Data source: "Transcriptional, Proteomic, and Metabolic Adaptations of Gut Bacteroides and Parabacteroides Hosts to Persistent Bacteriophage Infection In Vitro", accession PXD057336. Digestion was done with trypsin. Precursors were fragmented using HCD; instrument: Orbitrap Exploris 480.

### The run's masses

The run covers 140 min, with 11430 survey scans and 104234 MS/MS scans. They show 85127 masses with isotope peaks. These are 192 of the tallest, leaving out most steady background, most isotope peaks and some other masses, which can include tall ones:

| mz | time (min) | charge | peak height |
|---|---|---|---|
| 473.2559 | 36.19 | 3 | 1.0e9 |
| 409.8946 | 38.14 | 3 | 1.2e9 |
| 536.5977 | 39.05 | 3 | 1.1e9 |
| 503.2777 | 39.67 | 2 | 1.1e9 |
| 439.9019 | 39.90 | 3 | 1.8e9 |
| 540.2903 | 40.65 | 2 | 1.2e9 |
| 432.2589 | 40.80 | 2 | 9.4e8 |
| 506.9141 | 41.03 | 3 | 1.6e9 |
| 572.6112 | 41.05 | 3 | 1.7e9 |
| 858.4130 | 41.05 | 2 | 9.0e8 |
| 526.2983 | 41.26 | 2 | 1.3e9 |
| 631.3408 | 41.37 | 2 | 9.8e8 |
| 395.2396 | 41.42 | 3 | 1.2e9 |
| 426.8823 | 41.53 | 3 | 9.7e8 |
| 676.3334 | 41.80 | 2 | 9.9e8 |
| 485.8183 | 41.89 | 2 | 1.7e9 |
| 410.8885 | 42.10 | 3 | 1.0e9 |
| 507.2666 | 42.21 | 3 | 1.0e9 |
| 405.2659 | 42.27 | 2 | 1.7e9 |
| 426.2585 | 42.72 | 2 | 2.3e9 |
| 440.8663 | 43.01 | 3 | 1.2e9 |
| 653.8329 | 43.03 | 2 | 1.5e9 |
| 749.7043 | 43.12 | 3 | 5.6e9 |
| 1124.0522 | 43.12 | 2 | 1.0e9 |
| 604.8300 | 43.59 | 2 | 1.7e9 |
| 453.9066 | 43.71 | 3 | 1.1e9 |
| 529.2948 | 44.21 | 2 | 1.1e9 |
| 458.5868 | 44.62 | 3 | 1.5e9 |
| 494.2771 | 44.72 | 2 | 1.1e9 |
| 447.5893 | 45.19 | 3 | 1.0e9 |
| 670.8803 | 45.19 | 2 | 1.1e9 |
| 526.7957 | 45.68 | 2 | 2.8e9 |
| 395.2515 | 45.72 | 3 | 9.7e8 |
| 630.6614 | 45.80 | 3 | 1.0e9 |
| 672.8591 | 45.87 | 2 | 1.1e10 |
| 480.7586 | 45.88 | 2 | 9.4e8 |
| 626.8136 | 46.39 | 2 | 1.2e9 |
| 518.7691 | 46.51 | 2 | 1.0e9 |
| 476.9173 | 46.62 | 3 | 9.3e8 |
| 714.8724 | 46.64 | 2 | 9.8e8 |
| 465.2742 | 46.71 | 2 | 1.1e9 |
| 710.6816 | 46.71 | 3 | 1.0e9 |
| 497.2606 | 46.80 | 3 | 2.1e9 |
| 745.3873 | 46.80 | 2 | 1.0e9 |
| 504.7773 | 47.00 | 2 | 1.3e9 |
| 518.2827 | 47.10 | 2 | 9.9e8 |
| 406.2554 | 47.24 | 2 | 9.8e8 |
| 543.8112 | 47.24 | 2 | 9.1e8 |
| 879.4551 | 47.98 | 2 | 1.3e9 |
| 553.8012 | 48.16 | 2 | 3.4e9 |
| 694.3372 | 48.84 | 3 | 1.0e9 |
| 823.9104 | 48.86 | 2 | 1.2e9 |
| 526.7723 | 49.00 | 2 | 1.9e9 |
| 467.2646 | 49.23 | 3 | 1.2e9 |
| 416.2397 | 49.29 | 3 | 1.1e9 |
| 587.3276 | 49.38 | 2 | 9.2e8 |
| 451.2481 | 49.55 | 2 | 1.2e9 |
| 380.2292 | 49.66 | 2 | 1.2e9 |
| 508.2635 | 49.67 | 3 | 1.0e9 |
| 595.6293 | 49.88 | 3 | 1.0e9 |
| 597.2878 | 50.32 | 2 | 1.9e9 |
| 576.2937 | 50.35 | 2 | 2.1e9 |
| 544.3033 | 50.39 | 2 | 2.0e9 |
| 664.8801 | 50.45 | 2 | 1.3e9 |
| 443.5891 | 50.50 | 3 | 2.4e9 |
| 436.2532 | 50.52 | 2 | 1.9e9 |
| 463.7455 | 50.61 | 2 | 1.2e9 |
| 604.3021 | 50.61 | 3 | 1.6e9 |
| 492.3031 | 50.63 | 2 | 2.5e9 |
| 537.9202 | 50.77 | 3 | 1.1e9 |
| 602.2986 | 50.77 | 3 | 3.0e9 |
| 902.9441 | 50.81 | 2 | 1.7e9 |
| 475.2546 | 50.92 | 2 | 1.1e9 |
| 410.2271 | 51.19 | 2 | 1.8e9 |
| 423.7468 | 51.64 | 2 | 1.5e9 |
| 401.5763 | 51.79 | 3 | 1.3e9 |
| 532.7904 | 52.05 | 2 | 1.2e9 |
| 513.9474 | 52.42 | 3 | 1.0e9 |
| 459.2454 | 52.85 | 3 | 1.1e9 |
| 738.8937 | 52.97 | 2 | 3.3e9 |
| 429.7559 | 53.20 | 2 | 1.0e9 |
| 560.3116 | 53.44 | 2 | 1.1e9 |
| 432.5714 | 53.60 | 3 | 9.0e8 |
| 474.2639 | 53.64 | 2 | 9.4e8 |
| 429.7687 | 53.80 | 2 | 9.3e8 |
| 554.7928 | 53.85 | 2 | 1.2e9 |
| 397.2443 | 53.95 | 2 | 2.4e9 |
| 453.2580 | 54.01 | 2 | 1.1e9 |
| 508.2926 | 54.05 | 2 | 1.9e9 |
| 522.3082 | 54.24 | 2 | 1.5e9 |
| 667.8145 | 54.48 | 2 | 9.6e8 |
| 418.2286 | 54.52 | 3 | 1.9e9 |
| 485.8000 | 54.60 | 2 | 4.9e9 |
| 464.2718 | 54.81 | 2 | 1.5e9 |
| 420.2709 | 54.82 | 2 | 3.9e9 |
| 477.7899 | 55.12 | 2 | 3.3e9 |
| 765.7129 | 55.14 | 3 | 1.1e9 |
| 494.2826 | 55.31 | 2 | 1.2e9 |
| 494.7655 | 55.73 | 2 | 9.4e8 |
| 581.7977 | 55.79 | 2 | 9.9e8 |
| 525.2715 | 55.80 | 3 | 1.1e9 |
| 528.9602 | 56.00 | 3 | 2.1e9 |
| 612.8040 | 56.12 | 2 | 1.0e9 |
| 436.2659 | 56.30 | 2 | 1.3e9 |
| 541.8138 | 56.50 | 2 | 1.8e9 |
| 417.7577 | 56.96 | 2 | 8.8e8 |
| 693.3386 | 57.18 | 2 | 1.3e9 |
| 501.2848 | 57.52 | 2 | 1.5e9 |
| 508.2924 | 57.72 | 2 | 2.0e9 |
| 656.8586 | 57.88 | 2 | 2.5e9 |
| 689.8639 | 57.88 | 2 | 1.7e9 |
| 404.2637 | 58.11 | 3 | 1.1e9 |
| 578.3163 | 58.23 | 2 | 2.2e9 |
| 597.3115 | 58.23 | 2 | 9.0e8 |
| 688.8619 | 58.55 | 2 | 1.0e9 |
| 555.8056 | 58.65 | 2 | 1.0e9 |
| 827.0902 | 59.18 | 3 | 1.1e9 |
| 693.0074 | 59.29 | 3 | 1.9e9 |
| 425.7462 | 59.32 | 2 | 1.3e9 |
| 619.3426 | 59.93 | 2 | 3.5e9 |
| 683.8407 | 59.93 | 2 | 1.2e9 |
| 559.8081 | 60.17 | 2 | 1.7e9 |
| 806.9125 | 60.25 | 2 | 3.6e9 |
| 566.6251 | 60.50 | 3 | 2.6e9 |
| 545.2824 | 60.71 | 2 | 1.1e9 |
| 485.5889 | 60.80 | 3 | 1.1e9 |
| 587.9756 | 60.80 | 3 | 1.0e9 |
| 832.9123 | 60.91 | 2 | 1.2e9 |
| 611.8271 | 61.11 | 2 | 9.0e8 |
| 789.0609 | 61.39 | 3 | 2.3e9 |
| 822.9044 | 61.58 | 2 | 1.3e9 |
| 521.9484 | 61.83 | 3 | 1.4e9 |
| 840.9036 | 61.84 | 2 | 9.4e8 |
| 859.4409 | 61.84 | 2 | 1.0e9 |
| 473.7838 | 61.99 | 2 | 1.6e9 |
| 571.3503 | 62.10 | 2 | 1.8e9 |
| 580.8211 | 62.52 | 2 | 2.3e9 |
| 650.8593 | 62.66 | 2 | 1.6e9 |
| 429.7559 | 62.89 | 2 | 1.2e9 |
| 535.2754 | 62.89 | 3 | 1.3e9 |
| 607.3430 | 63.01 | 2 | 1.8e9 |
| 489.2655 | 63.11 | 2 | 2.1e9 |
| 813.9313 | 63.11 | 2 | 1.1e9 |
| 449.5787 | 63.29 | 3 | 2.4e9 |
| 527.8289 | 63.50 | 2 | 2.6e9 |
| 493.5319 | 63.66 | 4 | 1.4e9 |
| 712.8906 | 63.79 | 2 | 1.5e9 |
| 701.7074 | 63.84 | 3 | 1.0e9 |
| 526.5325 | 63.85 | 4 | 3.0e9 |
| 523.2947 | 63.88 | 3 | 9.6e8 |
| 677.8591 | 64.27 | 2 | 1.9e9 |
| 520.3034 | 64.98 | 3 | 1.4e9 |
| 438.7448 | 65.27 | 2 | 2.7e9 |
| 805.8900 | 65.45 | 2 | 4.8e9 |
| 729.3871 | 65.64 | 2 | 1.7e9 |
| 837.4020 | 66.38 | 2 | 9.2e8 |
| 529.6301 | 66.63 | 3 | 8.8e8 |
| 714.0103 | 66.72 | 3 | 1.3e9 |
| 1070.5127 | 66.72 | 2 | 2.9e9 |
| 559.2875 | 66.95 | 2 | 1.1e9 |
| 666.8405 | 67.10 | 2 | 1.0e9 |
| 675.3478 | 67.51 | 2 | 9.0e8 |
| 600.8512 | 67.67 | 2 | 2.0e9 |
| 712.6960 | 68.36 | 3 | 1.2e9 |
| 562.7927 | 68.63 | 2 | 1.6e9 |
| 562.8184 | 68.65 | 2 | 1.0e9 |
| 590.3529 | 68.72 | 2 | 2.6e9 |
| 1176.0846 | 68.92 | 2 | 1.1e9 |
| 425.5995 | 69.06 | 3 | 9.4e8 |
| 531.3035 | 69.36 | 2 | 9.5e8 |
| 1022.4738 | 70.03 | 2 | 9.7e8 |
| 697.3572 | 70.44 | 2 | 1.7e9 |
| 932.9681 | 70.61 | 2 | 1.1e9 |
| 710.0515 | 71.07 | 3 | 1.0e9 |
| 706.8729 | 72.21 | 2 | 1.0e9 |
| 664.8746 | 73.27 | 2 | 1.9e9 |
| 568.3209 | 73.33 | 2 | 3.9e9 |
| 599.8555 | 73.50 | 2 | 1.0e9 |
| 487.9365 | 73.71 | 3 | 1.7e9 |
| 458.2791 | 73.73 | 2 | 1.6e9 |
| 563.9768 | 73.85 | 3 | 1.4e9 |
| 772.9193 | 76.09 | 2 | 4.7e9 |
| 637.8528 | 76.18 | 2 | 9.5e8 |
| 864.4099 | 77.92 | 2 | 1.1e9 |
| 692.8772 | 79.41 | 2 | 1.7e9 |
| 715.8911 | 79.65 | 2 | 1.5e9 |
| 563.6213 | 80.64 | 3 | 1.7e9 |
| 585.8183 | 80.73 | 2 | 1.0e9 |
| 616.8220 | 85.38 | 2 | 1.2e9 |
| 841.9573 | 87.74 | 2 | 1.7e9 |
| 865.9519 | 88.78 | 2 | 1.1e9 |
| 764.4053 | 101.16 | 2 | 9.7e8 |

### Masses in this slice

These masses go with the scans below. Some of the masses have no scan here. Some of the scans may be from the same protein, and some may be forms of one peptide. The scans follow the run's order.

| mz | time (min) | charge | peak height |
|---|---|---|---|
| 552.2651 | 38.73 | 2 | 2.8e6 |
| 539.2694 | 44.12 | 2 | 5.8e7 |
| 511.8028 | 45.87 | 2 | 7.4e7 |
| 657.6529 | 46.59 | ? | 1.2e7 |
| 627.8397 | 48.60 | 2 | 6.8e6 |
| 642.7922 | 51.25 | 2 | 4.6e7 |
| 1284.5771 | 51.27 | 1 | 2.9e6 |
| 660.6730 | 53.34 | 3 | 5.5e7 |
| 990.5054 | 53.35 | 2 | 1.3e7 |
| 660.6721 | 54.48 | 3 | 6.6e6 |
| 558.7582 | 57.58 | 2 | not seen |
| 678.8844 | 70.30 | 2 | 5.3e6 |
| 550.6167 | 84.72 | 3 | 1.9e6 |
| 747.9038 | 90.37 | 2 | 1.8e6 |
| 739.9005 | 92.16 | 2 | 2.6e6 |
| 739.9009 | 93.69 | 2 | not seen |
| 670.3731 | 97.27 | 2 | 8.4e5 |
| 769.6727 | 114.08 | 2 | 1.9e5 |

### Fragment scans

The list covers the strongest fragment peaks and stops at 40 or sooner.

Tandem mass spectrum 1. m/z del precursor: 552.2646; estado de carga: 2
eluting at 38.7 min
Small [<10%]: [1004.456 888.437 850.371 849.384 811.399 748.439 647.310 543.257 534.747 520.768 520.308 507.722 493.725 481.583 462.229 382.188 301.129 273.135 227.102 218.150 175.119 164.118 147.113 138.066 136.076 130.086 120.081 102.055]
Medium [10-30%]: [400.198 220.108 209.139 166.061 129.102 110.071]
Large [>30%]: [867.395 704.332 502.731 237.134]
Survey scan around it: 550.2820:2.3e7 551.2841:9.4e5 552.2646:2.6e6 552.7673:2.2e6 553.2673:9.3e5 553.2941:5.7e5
Identified fragments: 175.119 is y1 +R, 647.310 is y5, 704.332 is y6 +G, 301.129 is b2 +WN, 400.198 is b3 +V, 382.188 is b3-H2O, 273.135 is a2, 543.257 is precursor-H2O 2+
Putative peptide: WNVGDNDKR (confidence 0.55)
From: Sugar transferase (PO127_26455, A0AAP3SJM2, Bacteroides thetaiotaomicron), if the peptide is right

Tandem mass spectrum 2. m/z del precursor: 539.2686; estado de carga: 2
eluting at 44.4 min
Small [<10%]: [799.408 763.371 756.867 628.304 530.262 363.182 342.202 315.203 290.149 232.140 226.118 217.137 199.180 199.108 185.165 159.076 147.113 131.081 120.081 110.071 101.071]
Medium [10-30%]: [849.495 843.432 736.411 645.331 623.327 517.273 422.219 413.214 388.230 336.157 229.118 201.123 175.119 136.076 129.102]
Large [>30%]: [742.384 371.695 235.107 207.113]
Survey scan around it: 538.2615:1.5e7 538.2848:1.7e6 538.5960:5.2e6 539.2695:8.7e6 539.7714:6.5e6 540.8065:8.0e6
Identified fragments: 175.119 is y1 +R, 232.140 is y2 +G, 388.230 is y4 +GV, 517.273 is y5 +E, 645.331 is y6 +Q, 742.384 is y7 +P, 371.695 is y7 2+, 843.432 is y8 +T, 422.219 is y8 2+, 235.107 is b2 +SF, 336.157 is b3 +T, 628.304 is y6-NH3, 363.182 is y7-NH3 2+, 413.214 is y8-H2O 2+, 207.113 is a2, 530.262 is precursor-H2O 2+, 199.108 is int. TP, 226.118 is int. PQ, 101.071 is Imm-Q, 120.081 is Imm-F
Putative peptide: SFTPQEGVGR (confidence 0.99)
From: VWA domain-containing protein (DW712_12755, A0A139KQI9, Bacteroides intestinalis)
Probably mixed in: DIILGNHPAK, charge 2, m/z 539.31; its peaks: 147.113 is y1, 229.118 is b2, 315.203 is y3, 342.202 is b3, 623.327 is y6, 736.411 is y7, 849.495 is y8

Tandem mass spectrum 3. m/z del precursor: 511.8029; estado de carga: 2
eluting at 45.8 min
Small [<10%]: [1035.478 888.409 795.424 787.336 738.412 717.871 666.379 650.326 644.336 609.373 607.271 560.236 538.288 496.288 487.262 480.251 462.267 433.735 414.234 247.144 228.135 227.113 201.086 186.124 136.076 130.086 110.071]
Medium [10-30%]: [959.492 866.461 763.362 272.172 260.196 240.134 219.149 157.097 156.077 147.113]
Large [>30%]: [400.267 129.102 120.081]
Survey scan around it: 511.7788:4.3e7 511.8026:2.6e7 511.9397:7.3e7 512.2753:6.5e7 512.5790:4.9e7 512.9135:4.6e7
Identified fragments: 156.077 is y1 +H, 227.113 is y2 +A, 496.288 is y5 +GVL, 609.373 is y6 +L, 738.412 is y7 +E, 462.267 is y9 2+ +GK, 157.097 is b2 +VG, 414.234 is b4 +KE, 666.379 is b7-NH3, 129.102 is a2, 110.071 is Imm-H
Putative peptide: VGKELGVLAH (confidence 0.99)
From: 2-amino-3-ketobutyrate coenzyme A ligase (kbl, A0A6N2VYE3, Bacteroides intestinalis)

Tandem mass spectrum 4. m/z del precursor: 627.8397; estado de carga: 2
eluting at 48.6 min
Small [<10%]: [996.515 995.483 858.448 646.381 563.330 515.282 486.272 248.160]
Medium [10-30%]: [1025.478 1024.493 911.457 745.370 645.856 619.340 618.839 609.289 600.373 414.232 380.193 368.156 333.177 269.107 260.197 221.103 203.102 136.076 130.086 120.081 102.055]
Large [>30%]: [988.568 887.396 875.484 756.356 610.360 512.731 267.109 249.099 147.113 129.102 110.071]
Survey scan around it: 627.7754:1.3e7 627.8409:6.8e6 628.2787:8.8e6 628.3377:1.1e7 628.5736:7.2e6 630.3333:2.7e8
Identified fragments: 147.113 is y1 +K, 260.197 is y2 +I, 875.484 is y8, 988.568 is y9 +L, 267.109 is b2 +EH, 380.193 is b3 +L, 995.483 is b9, 129.102 is y1-H2O, 130.086 is y1-NH3, 486.272 is y9-NH3 2+, 249.099 is b2-H2O, 102.055 is a1, 618.839 is precursor-H2O 2+, 110.071 is Imm-H, 619.340 is precursor-H2O 2+ iso1
Putative peptide: EHLSNTLAEIK (confidence 0.90)
From: 2-amino-3-ketobutyrate coenzyme A ligase (kbl, A0A6N2VYE3, Bacteroides intestinalis)
Probably mixed in: TEHMFFEGEK, charge 2, m/z 627.78; its peaks: 333.177 is y3, 368.156 is b3, 609.289 is y5, 756.356 is y6, 887.396 is y7

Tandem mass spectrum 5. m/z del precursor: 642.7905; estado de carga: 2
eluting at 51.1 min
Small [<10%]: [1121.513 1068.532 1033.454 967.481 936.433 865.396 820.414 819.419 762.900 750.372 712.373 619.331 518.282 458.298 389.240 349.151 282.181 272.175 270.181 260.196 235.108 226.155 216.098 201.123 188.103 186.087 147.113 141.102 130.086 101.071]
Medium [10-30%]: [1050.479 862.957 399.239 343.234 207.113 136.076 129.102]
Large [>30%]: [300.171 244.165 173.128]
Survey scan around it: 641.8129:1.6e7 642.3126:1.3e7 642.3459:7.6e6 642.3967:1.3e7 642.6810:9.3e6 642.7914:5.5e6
Identified fragments: 147.113 is y1 +K, 389.240 is y3 +LE, 518.282 is y4 +E, 619.331 is y5 +T, 750.372 is y6 +M, 865.396 is y7 +D, 936.433 is y8 +A, 1050.479 is y9 +N, 1121.513 is y10 +A, 235.108 is b2 +YA, 349.151 is b3 +N, 129.102 is y1-H2O, 130.086 is y1-NH3, 1033.454 is y9-NH3, 207.113 is a2, 136.076 is Imm-Y
Putative peptide: YANADMTELEK (confidence 0.99)
From: 2-amino-3-ketobutyrate coenzyme A ligase (kbl, A0A6N2VYE3, Bacteroides intestinalis)

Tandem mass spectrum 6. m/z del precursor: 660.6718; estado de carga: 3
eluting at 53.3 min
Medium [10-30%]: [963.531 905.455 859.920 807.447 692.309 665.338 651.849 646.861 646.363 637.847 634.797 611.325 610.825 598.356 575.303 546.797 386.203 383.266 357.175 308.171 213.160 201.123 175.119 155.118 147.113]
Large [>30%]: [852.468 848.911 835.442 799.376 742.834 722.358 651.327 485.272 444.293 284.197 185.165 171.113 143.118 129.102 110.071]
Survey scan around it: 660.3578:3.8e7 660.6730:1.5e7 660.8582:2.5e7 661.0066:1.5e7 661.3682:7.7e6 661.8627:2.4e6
Identified fragments: 147.113 is y1 +K, 634.797 is y13 2+, 692.309 is y14 2+ +D, 742.834 is y15 2+ +T, 799.376 is y16 2+ +I, 848.911 is y17 2+ +V, 905.455 is y18 2+ +I, 171.113 is b2 +AV, 284.197 is b3 +I, 383.266 is b4 +V, 575.303 is b11 2+, 129.102 is y1-H2O, 201.123 is y2-NH3, 143.118 is a2, 357.175 is int. GAVE, 110.071 is Imm-H
Putative peptide: AVIVITDGENHEGGAVEAAK (confidence 0.90)
From: VWA domain-containing protein (DW712_12755, A0A139KQI9, Bacteroides intestinalis)

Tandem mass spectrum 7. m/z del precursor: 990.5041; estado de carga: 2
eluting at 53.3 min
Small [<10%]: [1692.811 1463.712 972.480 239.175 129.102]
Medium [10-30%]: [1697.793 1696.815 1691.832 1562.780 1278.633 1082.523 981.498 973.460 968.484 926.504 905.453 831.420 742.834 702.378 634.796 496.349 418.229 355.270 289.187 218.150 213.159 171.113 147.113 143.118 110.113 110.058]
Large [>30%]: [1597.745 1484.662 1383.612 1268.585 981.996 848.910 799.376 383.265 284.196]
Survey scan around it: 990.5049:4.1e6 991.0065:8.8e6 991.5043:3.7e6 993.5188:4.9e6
The same neutral mass as scan 6, at another charge and at about the same time. Shared peaks include that scan's b3, b4, y1, y13 2+, y15 2+, y16 2+, y17 2+ and y18 2+.
Identified fragments: 147.113 is y1 +K, 218.150 is y2 +A, 289.187 is y3 +A, 418.229 is y4 +E, 702.378 is y8, 831.420 is y9 +E, 968.484 is y10 +H, 1082.523 is y11 +N, 1268.585 is y13 +GE, 634.796 is y13 2+, 1383.612 is y14 +D, 1484.662 is y15 +T, 742.834 is y15 2+, 1597.745 is y16 +I, 799.376 is y16 2+, 1696.815 is y17 +V, 848.910 is y17 2+, 905.453 is y18 2+ +I, 171.113 is b2 +AV, 284.196 is b3 +I, 383.265 is b4 +V, 496.349 is b5 +I, 1278.633 is b12, 1463.712 is b15 +GGA, 1562.780 is b16 +V, 1691.832 is b17 +E, 129.102 is y1-H2O, 143.118 is a2, 355.270 is a4, 981.498 is precursor-H2O 2+, 981.996 is precursor-NH3 2+, 213.159 is int. VI
Putative peptide: AVIVITDGENHEGGAVEAAK (confidence 0.99)
From: VWA domain-containing protein (DW712_12755, A0A139KQI9, Bacteroides intestinalis)

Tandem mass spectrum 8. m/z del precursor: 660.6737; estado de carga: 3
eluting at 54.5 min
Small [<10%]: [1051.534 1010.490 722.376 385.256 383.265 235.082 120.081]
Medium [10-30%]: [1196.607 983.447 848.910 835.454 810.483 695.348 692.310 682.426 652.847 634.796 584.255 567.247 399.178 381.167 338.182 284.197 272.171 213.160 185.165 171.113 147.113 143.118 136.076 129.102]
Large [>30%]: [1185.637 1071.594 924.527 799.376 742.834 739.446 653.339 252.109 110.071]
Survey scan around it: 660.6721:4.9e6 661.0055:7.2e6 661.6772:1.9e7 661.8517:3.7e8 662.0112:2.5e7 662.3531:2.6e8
The same neutral mass as scan 7, in a different charge state. The peaks in common include scan 7's b2, b3, b4, y1, y13 2+, y15 2+, y16 2+ and y17 2+.
Identified fragments: 147.113 is y1 +K, 634.796 is y13 2+, 692.310 is y14 2+ +D, 742.834 is y15 2+ +T, 799.376 is y16 2+ +I, 848.910 is y17 2+ +V, 171.113 is b2 +AV, 284.197 is b3 +I, 383.265 is b4 +V, 129.102 is y1-H2O, 143.118 is a2, 110.071 is Imm-H
Putative peptide: AVIVITDGENHEGGAVEAAK (confidence 0.90)
From: VWA domain-containing protein (DW712_12755, A0A139KQI9, Bacteroides intestinalis)

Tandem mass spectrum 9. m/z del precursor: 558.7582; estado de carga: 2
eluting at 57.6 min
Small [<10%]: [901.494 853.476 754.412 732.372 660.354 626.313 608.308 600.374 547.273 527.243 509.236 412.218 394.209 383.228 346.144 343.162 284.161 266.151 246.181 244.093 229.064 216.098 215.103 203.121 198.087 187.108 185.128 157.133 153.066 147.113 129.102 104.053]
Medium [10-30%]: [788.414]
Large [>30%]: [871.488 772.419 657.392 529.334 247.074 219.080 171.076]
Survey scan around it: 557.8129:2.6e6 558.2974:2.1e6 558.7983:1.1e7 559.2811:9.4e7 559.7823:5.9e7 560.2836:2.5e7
Identified fragments: none made
Putative peptide: no peptide assigned

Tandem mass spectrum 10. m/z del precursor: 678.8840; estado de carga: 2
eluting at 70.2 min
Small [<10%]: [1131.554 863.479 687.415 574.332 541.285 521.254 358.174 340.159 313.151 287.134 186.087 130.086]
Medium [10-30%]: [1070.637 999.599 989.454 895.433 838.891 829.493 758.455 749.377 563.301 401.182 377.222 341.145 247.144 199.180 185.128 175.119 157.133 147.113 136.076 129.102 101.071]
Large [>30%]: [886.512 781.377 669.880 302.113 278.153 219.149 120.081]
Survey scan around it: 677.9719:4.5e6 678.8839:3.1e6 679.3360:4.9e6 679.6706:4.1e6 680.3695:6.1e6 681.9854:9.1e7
Identified fragments: 175.119 is y1 +R, 574.332 is y5, 687.415 is y6 +I, 758.455 is y7 +A, 829.493 is y8 +A, 886.512 is y9 +G, 999.599 is y10 +I, 1070.637 is y11 +A, 186.087 is b2 +QG, 287.134 is b3 +T, 358.174 is b4 +A, 340.159 is b4-H2O, 341.145 is b4-NH3, 101.071 is a1, 669.880 is precursor-H2O 2+
Putative peptide: QGTAIGAAINLATR (confidence 0.99)
From: VWA domain-containing protein (DW712_12755, A0A139KQI9, Bacteroides intestinalis)

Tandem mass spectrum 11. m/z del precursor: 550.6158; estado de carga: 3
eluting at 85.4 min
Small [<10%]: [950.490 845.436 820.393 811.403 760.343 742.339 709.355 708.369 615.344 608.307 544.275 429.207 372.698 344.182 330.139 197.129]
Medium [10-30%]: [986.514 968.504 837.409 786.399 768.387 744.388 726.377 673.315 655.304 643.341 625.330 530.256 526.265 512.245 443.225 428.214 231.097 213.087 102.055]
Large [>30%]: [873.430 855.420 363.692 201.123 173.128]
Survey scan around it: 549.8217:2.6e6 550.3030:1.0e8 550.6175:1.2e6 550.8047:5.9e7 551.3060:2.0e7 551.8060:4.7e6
Identified fragments: 625.330 is y5, 363.692 is y6 2+ +T, 726.377 is b6, 708.369 is b6-H2O, 709.355 is b6-NH3, 102.055 is Imm-E
Putative peptide: QQQLEVTPTDTYVK (confidence 0.60)
From: histidine kinase (DW712_11740, A0A414L9Q1, Bacteroides intestinalis), if the peptide is right

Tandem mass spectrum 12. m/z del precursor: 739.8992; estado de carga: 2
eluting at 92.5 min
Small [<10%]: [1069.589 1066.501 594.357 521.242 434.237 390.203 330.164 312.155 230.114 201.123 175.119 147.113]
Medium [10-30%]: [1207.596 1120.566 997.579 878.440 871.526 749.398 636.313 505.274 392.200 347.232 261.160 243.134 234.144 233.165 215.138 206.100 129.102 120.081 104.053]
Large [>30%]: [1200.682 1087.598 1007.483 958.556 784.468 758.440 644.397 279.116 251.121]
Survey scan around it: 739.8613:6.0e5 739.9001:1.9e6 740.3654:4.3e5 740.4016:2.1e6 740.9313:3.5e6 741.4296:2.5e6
Identified fragments: 147.113 is y1 +K, 234.144 is y2 +S, 347.232 is y3 +I, 644.397 is y6 +PSL, 758.440 is y7 +N, 871.526 is y8 +I, 958.556 is y9 +S, 1087.598 is y10 +E, 1200.682 is y11 +L, 279.116 is b2 +MF, 392.200 is b3 +L, 521.242 is b4 +E, 129.102 is y1-H2O, 1069.589 is y10-H2O, 251.121 is a2, 201.123 is int. SI, 215.138 is int. LE-CO, 233.165 is int. FL-CO, 243.134 is int. LE, 261.160 is int. FL, 312.155 is int. LES-H2O, 330.164 is int. LES, 390.203 is int. FLE, 104.053 is Imm-M, 120.081 is Imm-F
Putative peptide: MFLESINPSLISK (confidence 0.99)
From: VWA domain-containing protein (DW712_12755, A0A139KQI9, Bacteroides intestinalis)
Probably mixed in: GDVSLEELMASATR, charge 2, m/z 739.87; its peaks: 175.119 is y1, 434.237 is y4, 505.274 is y5, 636.313 is y6, 749.398 is y7, 878.440 is y8, 1007.483 is y9, 1120.566 is y10, 1207.596 is y11

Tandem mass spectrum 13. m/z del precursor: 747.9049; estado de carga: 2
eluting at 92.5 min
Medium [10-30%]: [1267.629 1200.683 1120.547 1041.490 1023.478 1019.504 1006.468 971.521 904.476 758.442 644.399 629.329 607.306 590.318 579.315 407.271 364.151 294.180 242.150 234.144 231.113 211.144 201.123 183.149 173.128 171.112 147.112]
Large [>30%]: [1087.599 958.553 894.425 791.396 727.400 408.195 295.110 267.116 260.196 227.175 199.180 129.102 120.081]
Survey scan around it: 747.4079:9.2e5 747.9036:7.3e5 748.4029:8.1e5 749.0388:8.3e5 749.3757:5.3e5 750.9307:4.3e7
Relative to scan 12, this peptide measures about 16.01 Da heavier. Shared peaks include scan 12's y1, y2, y6, y7, y9, y10 and y11.
Identified fragments: 147.112 is y1 +K, 234.144 is y2 +S, 644.399 is y6, 758.442 is y7 +N, 958.553 is y9 +SI, 1087.599 is y10 +E, 1200.683 is y11 +L, 295.110 is b2 +M(+15.99)F, 408.195 is b3 +L, 129.102 is y1-H2O, 231.113 is b2-CH4SO, 267.116 is a2, 120.081 is Imm-F
Putative peptide: M(+15.99)FLESINPSLISK (confidence 0.90); alternatively LIFTDIPSAEM(+15.99)IK isolated at M+1 (confidence 0.05)
From: VWA domain-containing protein (DW712_12755, A0A139KQI9, Bacteroides intestinalis)
Probably mixed in: ILFTDIPSAEM(+15.99)IK, charge 2, m/z 747.41; its peaks: 227.175 is b2, 260.196 is y2, 590.318 is b5, 791.396 is y7, 904.476 is y8, 1019.504 is y9, 1120.547 is y10, 1267.629 is y11

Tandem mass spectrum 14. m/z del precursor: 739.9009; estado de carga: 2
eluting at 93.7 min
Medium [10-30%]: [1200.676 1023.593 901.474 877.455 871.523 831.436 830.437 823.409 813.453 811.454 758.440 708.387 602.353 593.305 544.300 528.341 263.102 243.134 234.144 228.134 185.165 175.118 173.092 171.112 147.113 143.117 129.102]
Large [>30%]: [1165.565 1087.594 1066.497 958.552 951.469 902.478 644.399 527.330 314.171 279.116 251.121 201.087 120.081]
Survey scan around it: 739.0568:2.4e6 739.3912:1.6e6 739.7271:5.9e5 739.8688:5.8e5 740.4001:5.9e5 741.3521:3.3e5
Same precursor as scan 12. Recurring here: that scan's y1, y2, y6, y7, y8, y9, y10 and y11.
Identified fragments: 147.113 is y1 +K, 234.144 is y2 +S, 644.399 is y6, 758.440 is y7 +N, 871.523 is y8 +I, 958.552 is y9 +S, 1087.594 is y10 +E, 544.300 is y10 2+, 1200.676 is y11 +L, 279.116 is b2 +MF, 129.102 is y1-H2O, 251.121 is a2, 120.081 is Imm-F
Putative peptide: MFLESINPSLISK (confidence 0.99)
From: VWA domain-containing protein (DW712_12755, A0A139KQI9, Bacteroides intestinalis)
Probably mixed in: AELVDGADFLC(+57.02)IR, charge 2, m/z 739.86; its peaks: 175.118 is y1, 201.087 is b2, 314.171 is b3, 708.387 is y5, 823.409 is y6, 951.469 is y8, 1066.497 is y9, 1165.565 is y10

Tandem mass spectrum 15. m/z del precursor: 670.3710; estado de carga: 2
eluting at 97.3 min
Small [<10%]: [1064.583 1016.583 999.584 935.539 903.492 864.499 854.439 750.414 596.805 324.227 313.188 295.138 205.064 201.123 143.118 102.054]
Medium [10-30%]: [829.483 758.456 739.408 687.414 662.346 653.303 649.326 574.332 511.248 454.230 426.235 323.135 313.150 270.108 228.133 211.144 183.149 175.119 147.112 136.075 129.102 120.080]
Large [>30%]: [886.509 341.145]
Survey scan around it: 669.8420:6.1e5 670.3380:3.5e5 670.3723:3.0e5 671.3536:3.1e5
Compared with scan 10, the neutral mass is about 17.03 Da lighter. The peaks in common include that scan's y1, y5, y6, y7, y8, y9 and y10. Moved by the same mass: that scan's b3 to 270.108, b4 to 341.145.
Identified fragments: 175.119 is y1 +R, 574.332 is y5, 687.414 is y6 +I, 758.456 is y7 +A, 829.483 is y8 +A, 886.509 is y9 +G, 999.584 is y10 +I, 270.108 is b3 +(-17.03)-QGT, 341.145 is b4 +A, 454.230 is b5 +I, 511.248 is b6 +G, 1064.583 is b12, 323.135 is b4-H2O, 313.150 is a4, 426.235 is a5, 228.133 is int. IN, 313.188 is int. AIGA
Putative peptide: (-17.03)-QGTAIGAAINLATR (confidence 0.99)
From: VWA domain-containing protein (DW712_12755, A0A139KQI9, Bacteroides intestinalis)

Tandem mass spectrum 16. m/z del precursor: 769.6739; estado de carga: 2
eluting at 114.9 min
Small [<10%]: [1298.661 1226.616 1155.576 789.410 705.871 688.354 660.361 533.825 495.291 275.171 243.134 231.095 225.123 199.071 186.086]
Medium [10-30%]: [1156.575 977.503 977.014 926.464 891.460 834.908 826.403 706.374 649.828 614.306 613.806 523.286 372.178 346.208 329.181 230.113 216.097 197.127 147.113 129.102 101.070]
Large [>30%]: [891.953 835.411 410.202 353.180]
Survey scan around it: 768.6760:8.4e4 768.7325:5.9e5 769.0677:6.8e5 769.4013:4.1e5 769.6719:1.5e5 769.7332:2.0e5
Identified fragments: none made
Putative peptide: no reliable match

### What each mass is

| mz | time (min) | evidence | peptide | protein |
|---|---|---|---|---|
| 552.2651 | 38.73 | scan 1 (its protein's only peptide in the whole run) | WNVGDNDKR (uncertain) | Sugar transferase (A0AAP3SJM2), if the peptide is right (rests on one peptide) |
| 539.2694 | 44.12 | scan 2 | SFTPQEGVGR | VWA domain-containing protein (A0A139KQI9) |
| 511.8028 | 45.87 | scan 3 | VGKELGVLAH | kbl |
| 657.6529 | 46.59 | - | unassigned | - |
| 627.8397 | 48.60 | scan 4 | EHLSNTLAEIK | kbl |
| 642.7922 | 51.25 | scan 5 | YANADMTELEK | kbl |
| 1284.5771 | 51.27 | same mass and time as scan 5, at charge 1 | YANADMTELEK | kbl |
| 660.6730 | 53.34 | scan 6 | AVIVITDGENHEGGAVEAAK | VWA domain-containing protein (A0A139KQI9) |
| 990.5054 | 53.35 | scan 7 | AVIVITDGENHEGGAVEAAK | VWA domain-containing protein (A0A139KQI9) |
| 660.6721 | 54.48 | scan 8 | AVIVITDGENHEGGAVEAAK | VWA domain-containing protein (A0A139KQI9) |
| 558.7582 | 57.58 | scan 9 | unassigned | - |
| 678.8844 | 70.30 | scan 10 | QGTAIGAAINLATR | VWA domain-containing protein (A0A139KQI9) |
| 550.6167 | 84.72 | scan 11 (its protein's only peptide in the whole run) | QQQLEVTPTDTYVK (uncertain) | histidine kinase (A0A414L9Q1), if the peptide is right (rests on one peptide) |
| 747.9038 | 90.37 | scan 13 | M(+15.99)FLESINPSLISK | VWA domain-containing protein (A0A139KQI9) |
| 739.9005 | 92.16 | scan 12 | MFLESINPSLISK | VWA domain-containing protein (A0A139KQI9) |
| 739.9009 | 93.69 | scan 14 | MFLESINPSLISK | VWA domain-containing protein (A0A139KQI9) |
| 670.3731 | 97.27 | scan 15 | (-17.03)-QGTAIGAAINLATR | VWA domain-containing protein (A0A139KQI9) |
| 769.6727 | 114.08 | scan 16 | unassigned | - |

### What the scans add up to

- Scans 2, 6, 7, 8, 10, 12, 13, 14 and 15: 4 peptides of VWA domain-containing protein (DW712_12755, A0A139KQI9, Bacteroides intestinalis). These scans cover residues 155-211 of its 348 residues.
- Scans 3, 4 and 5: 3 peptides of 2-amino-3-ketobutyrate coenzyme A ligase (kbl, A0A6N2VYE3, Bacteroides intestinalis). These scans cover residues 7-17, 152-162 and 387-396 of its 396 residues.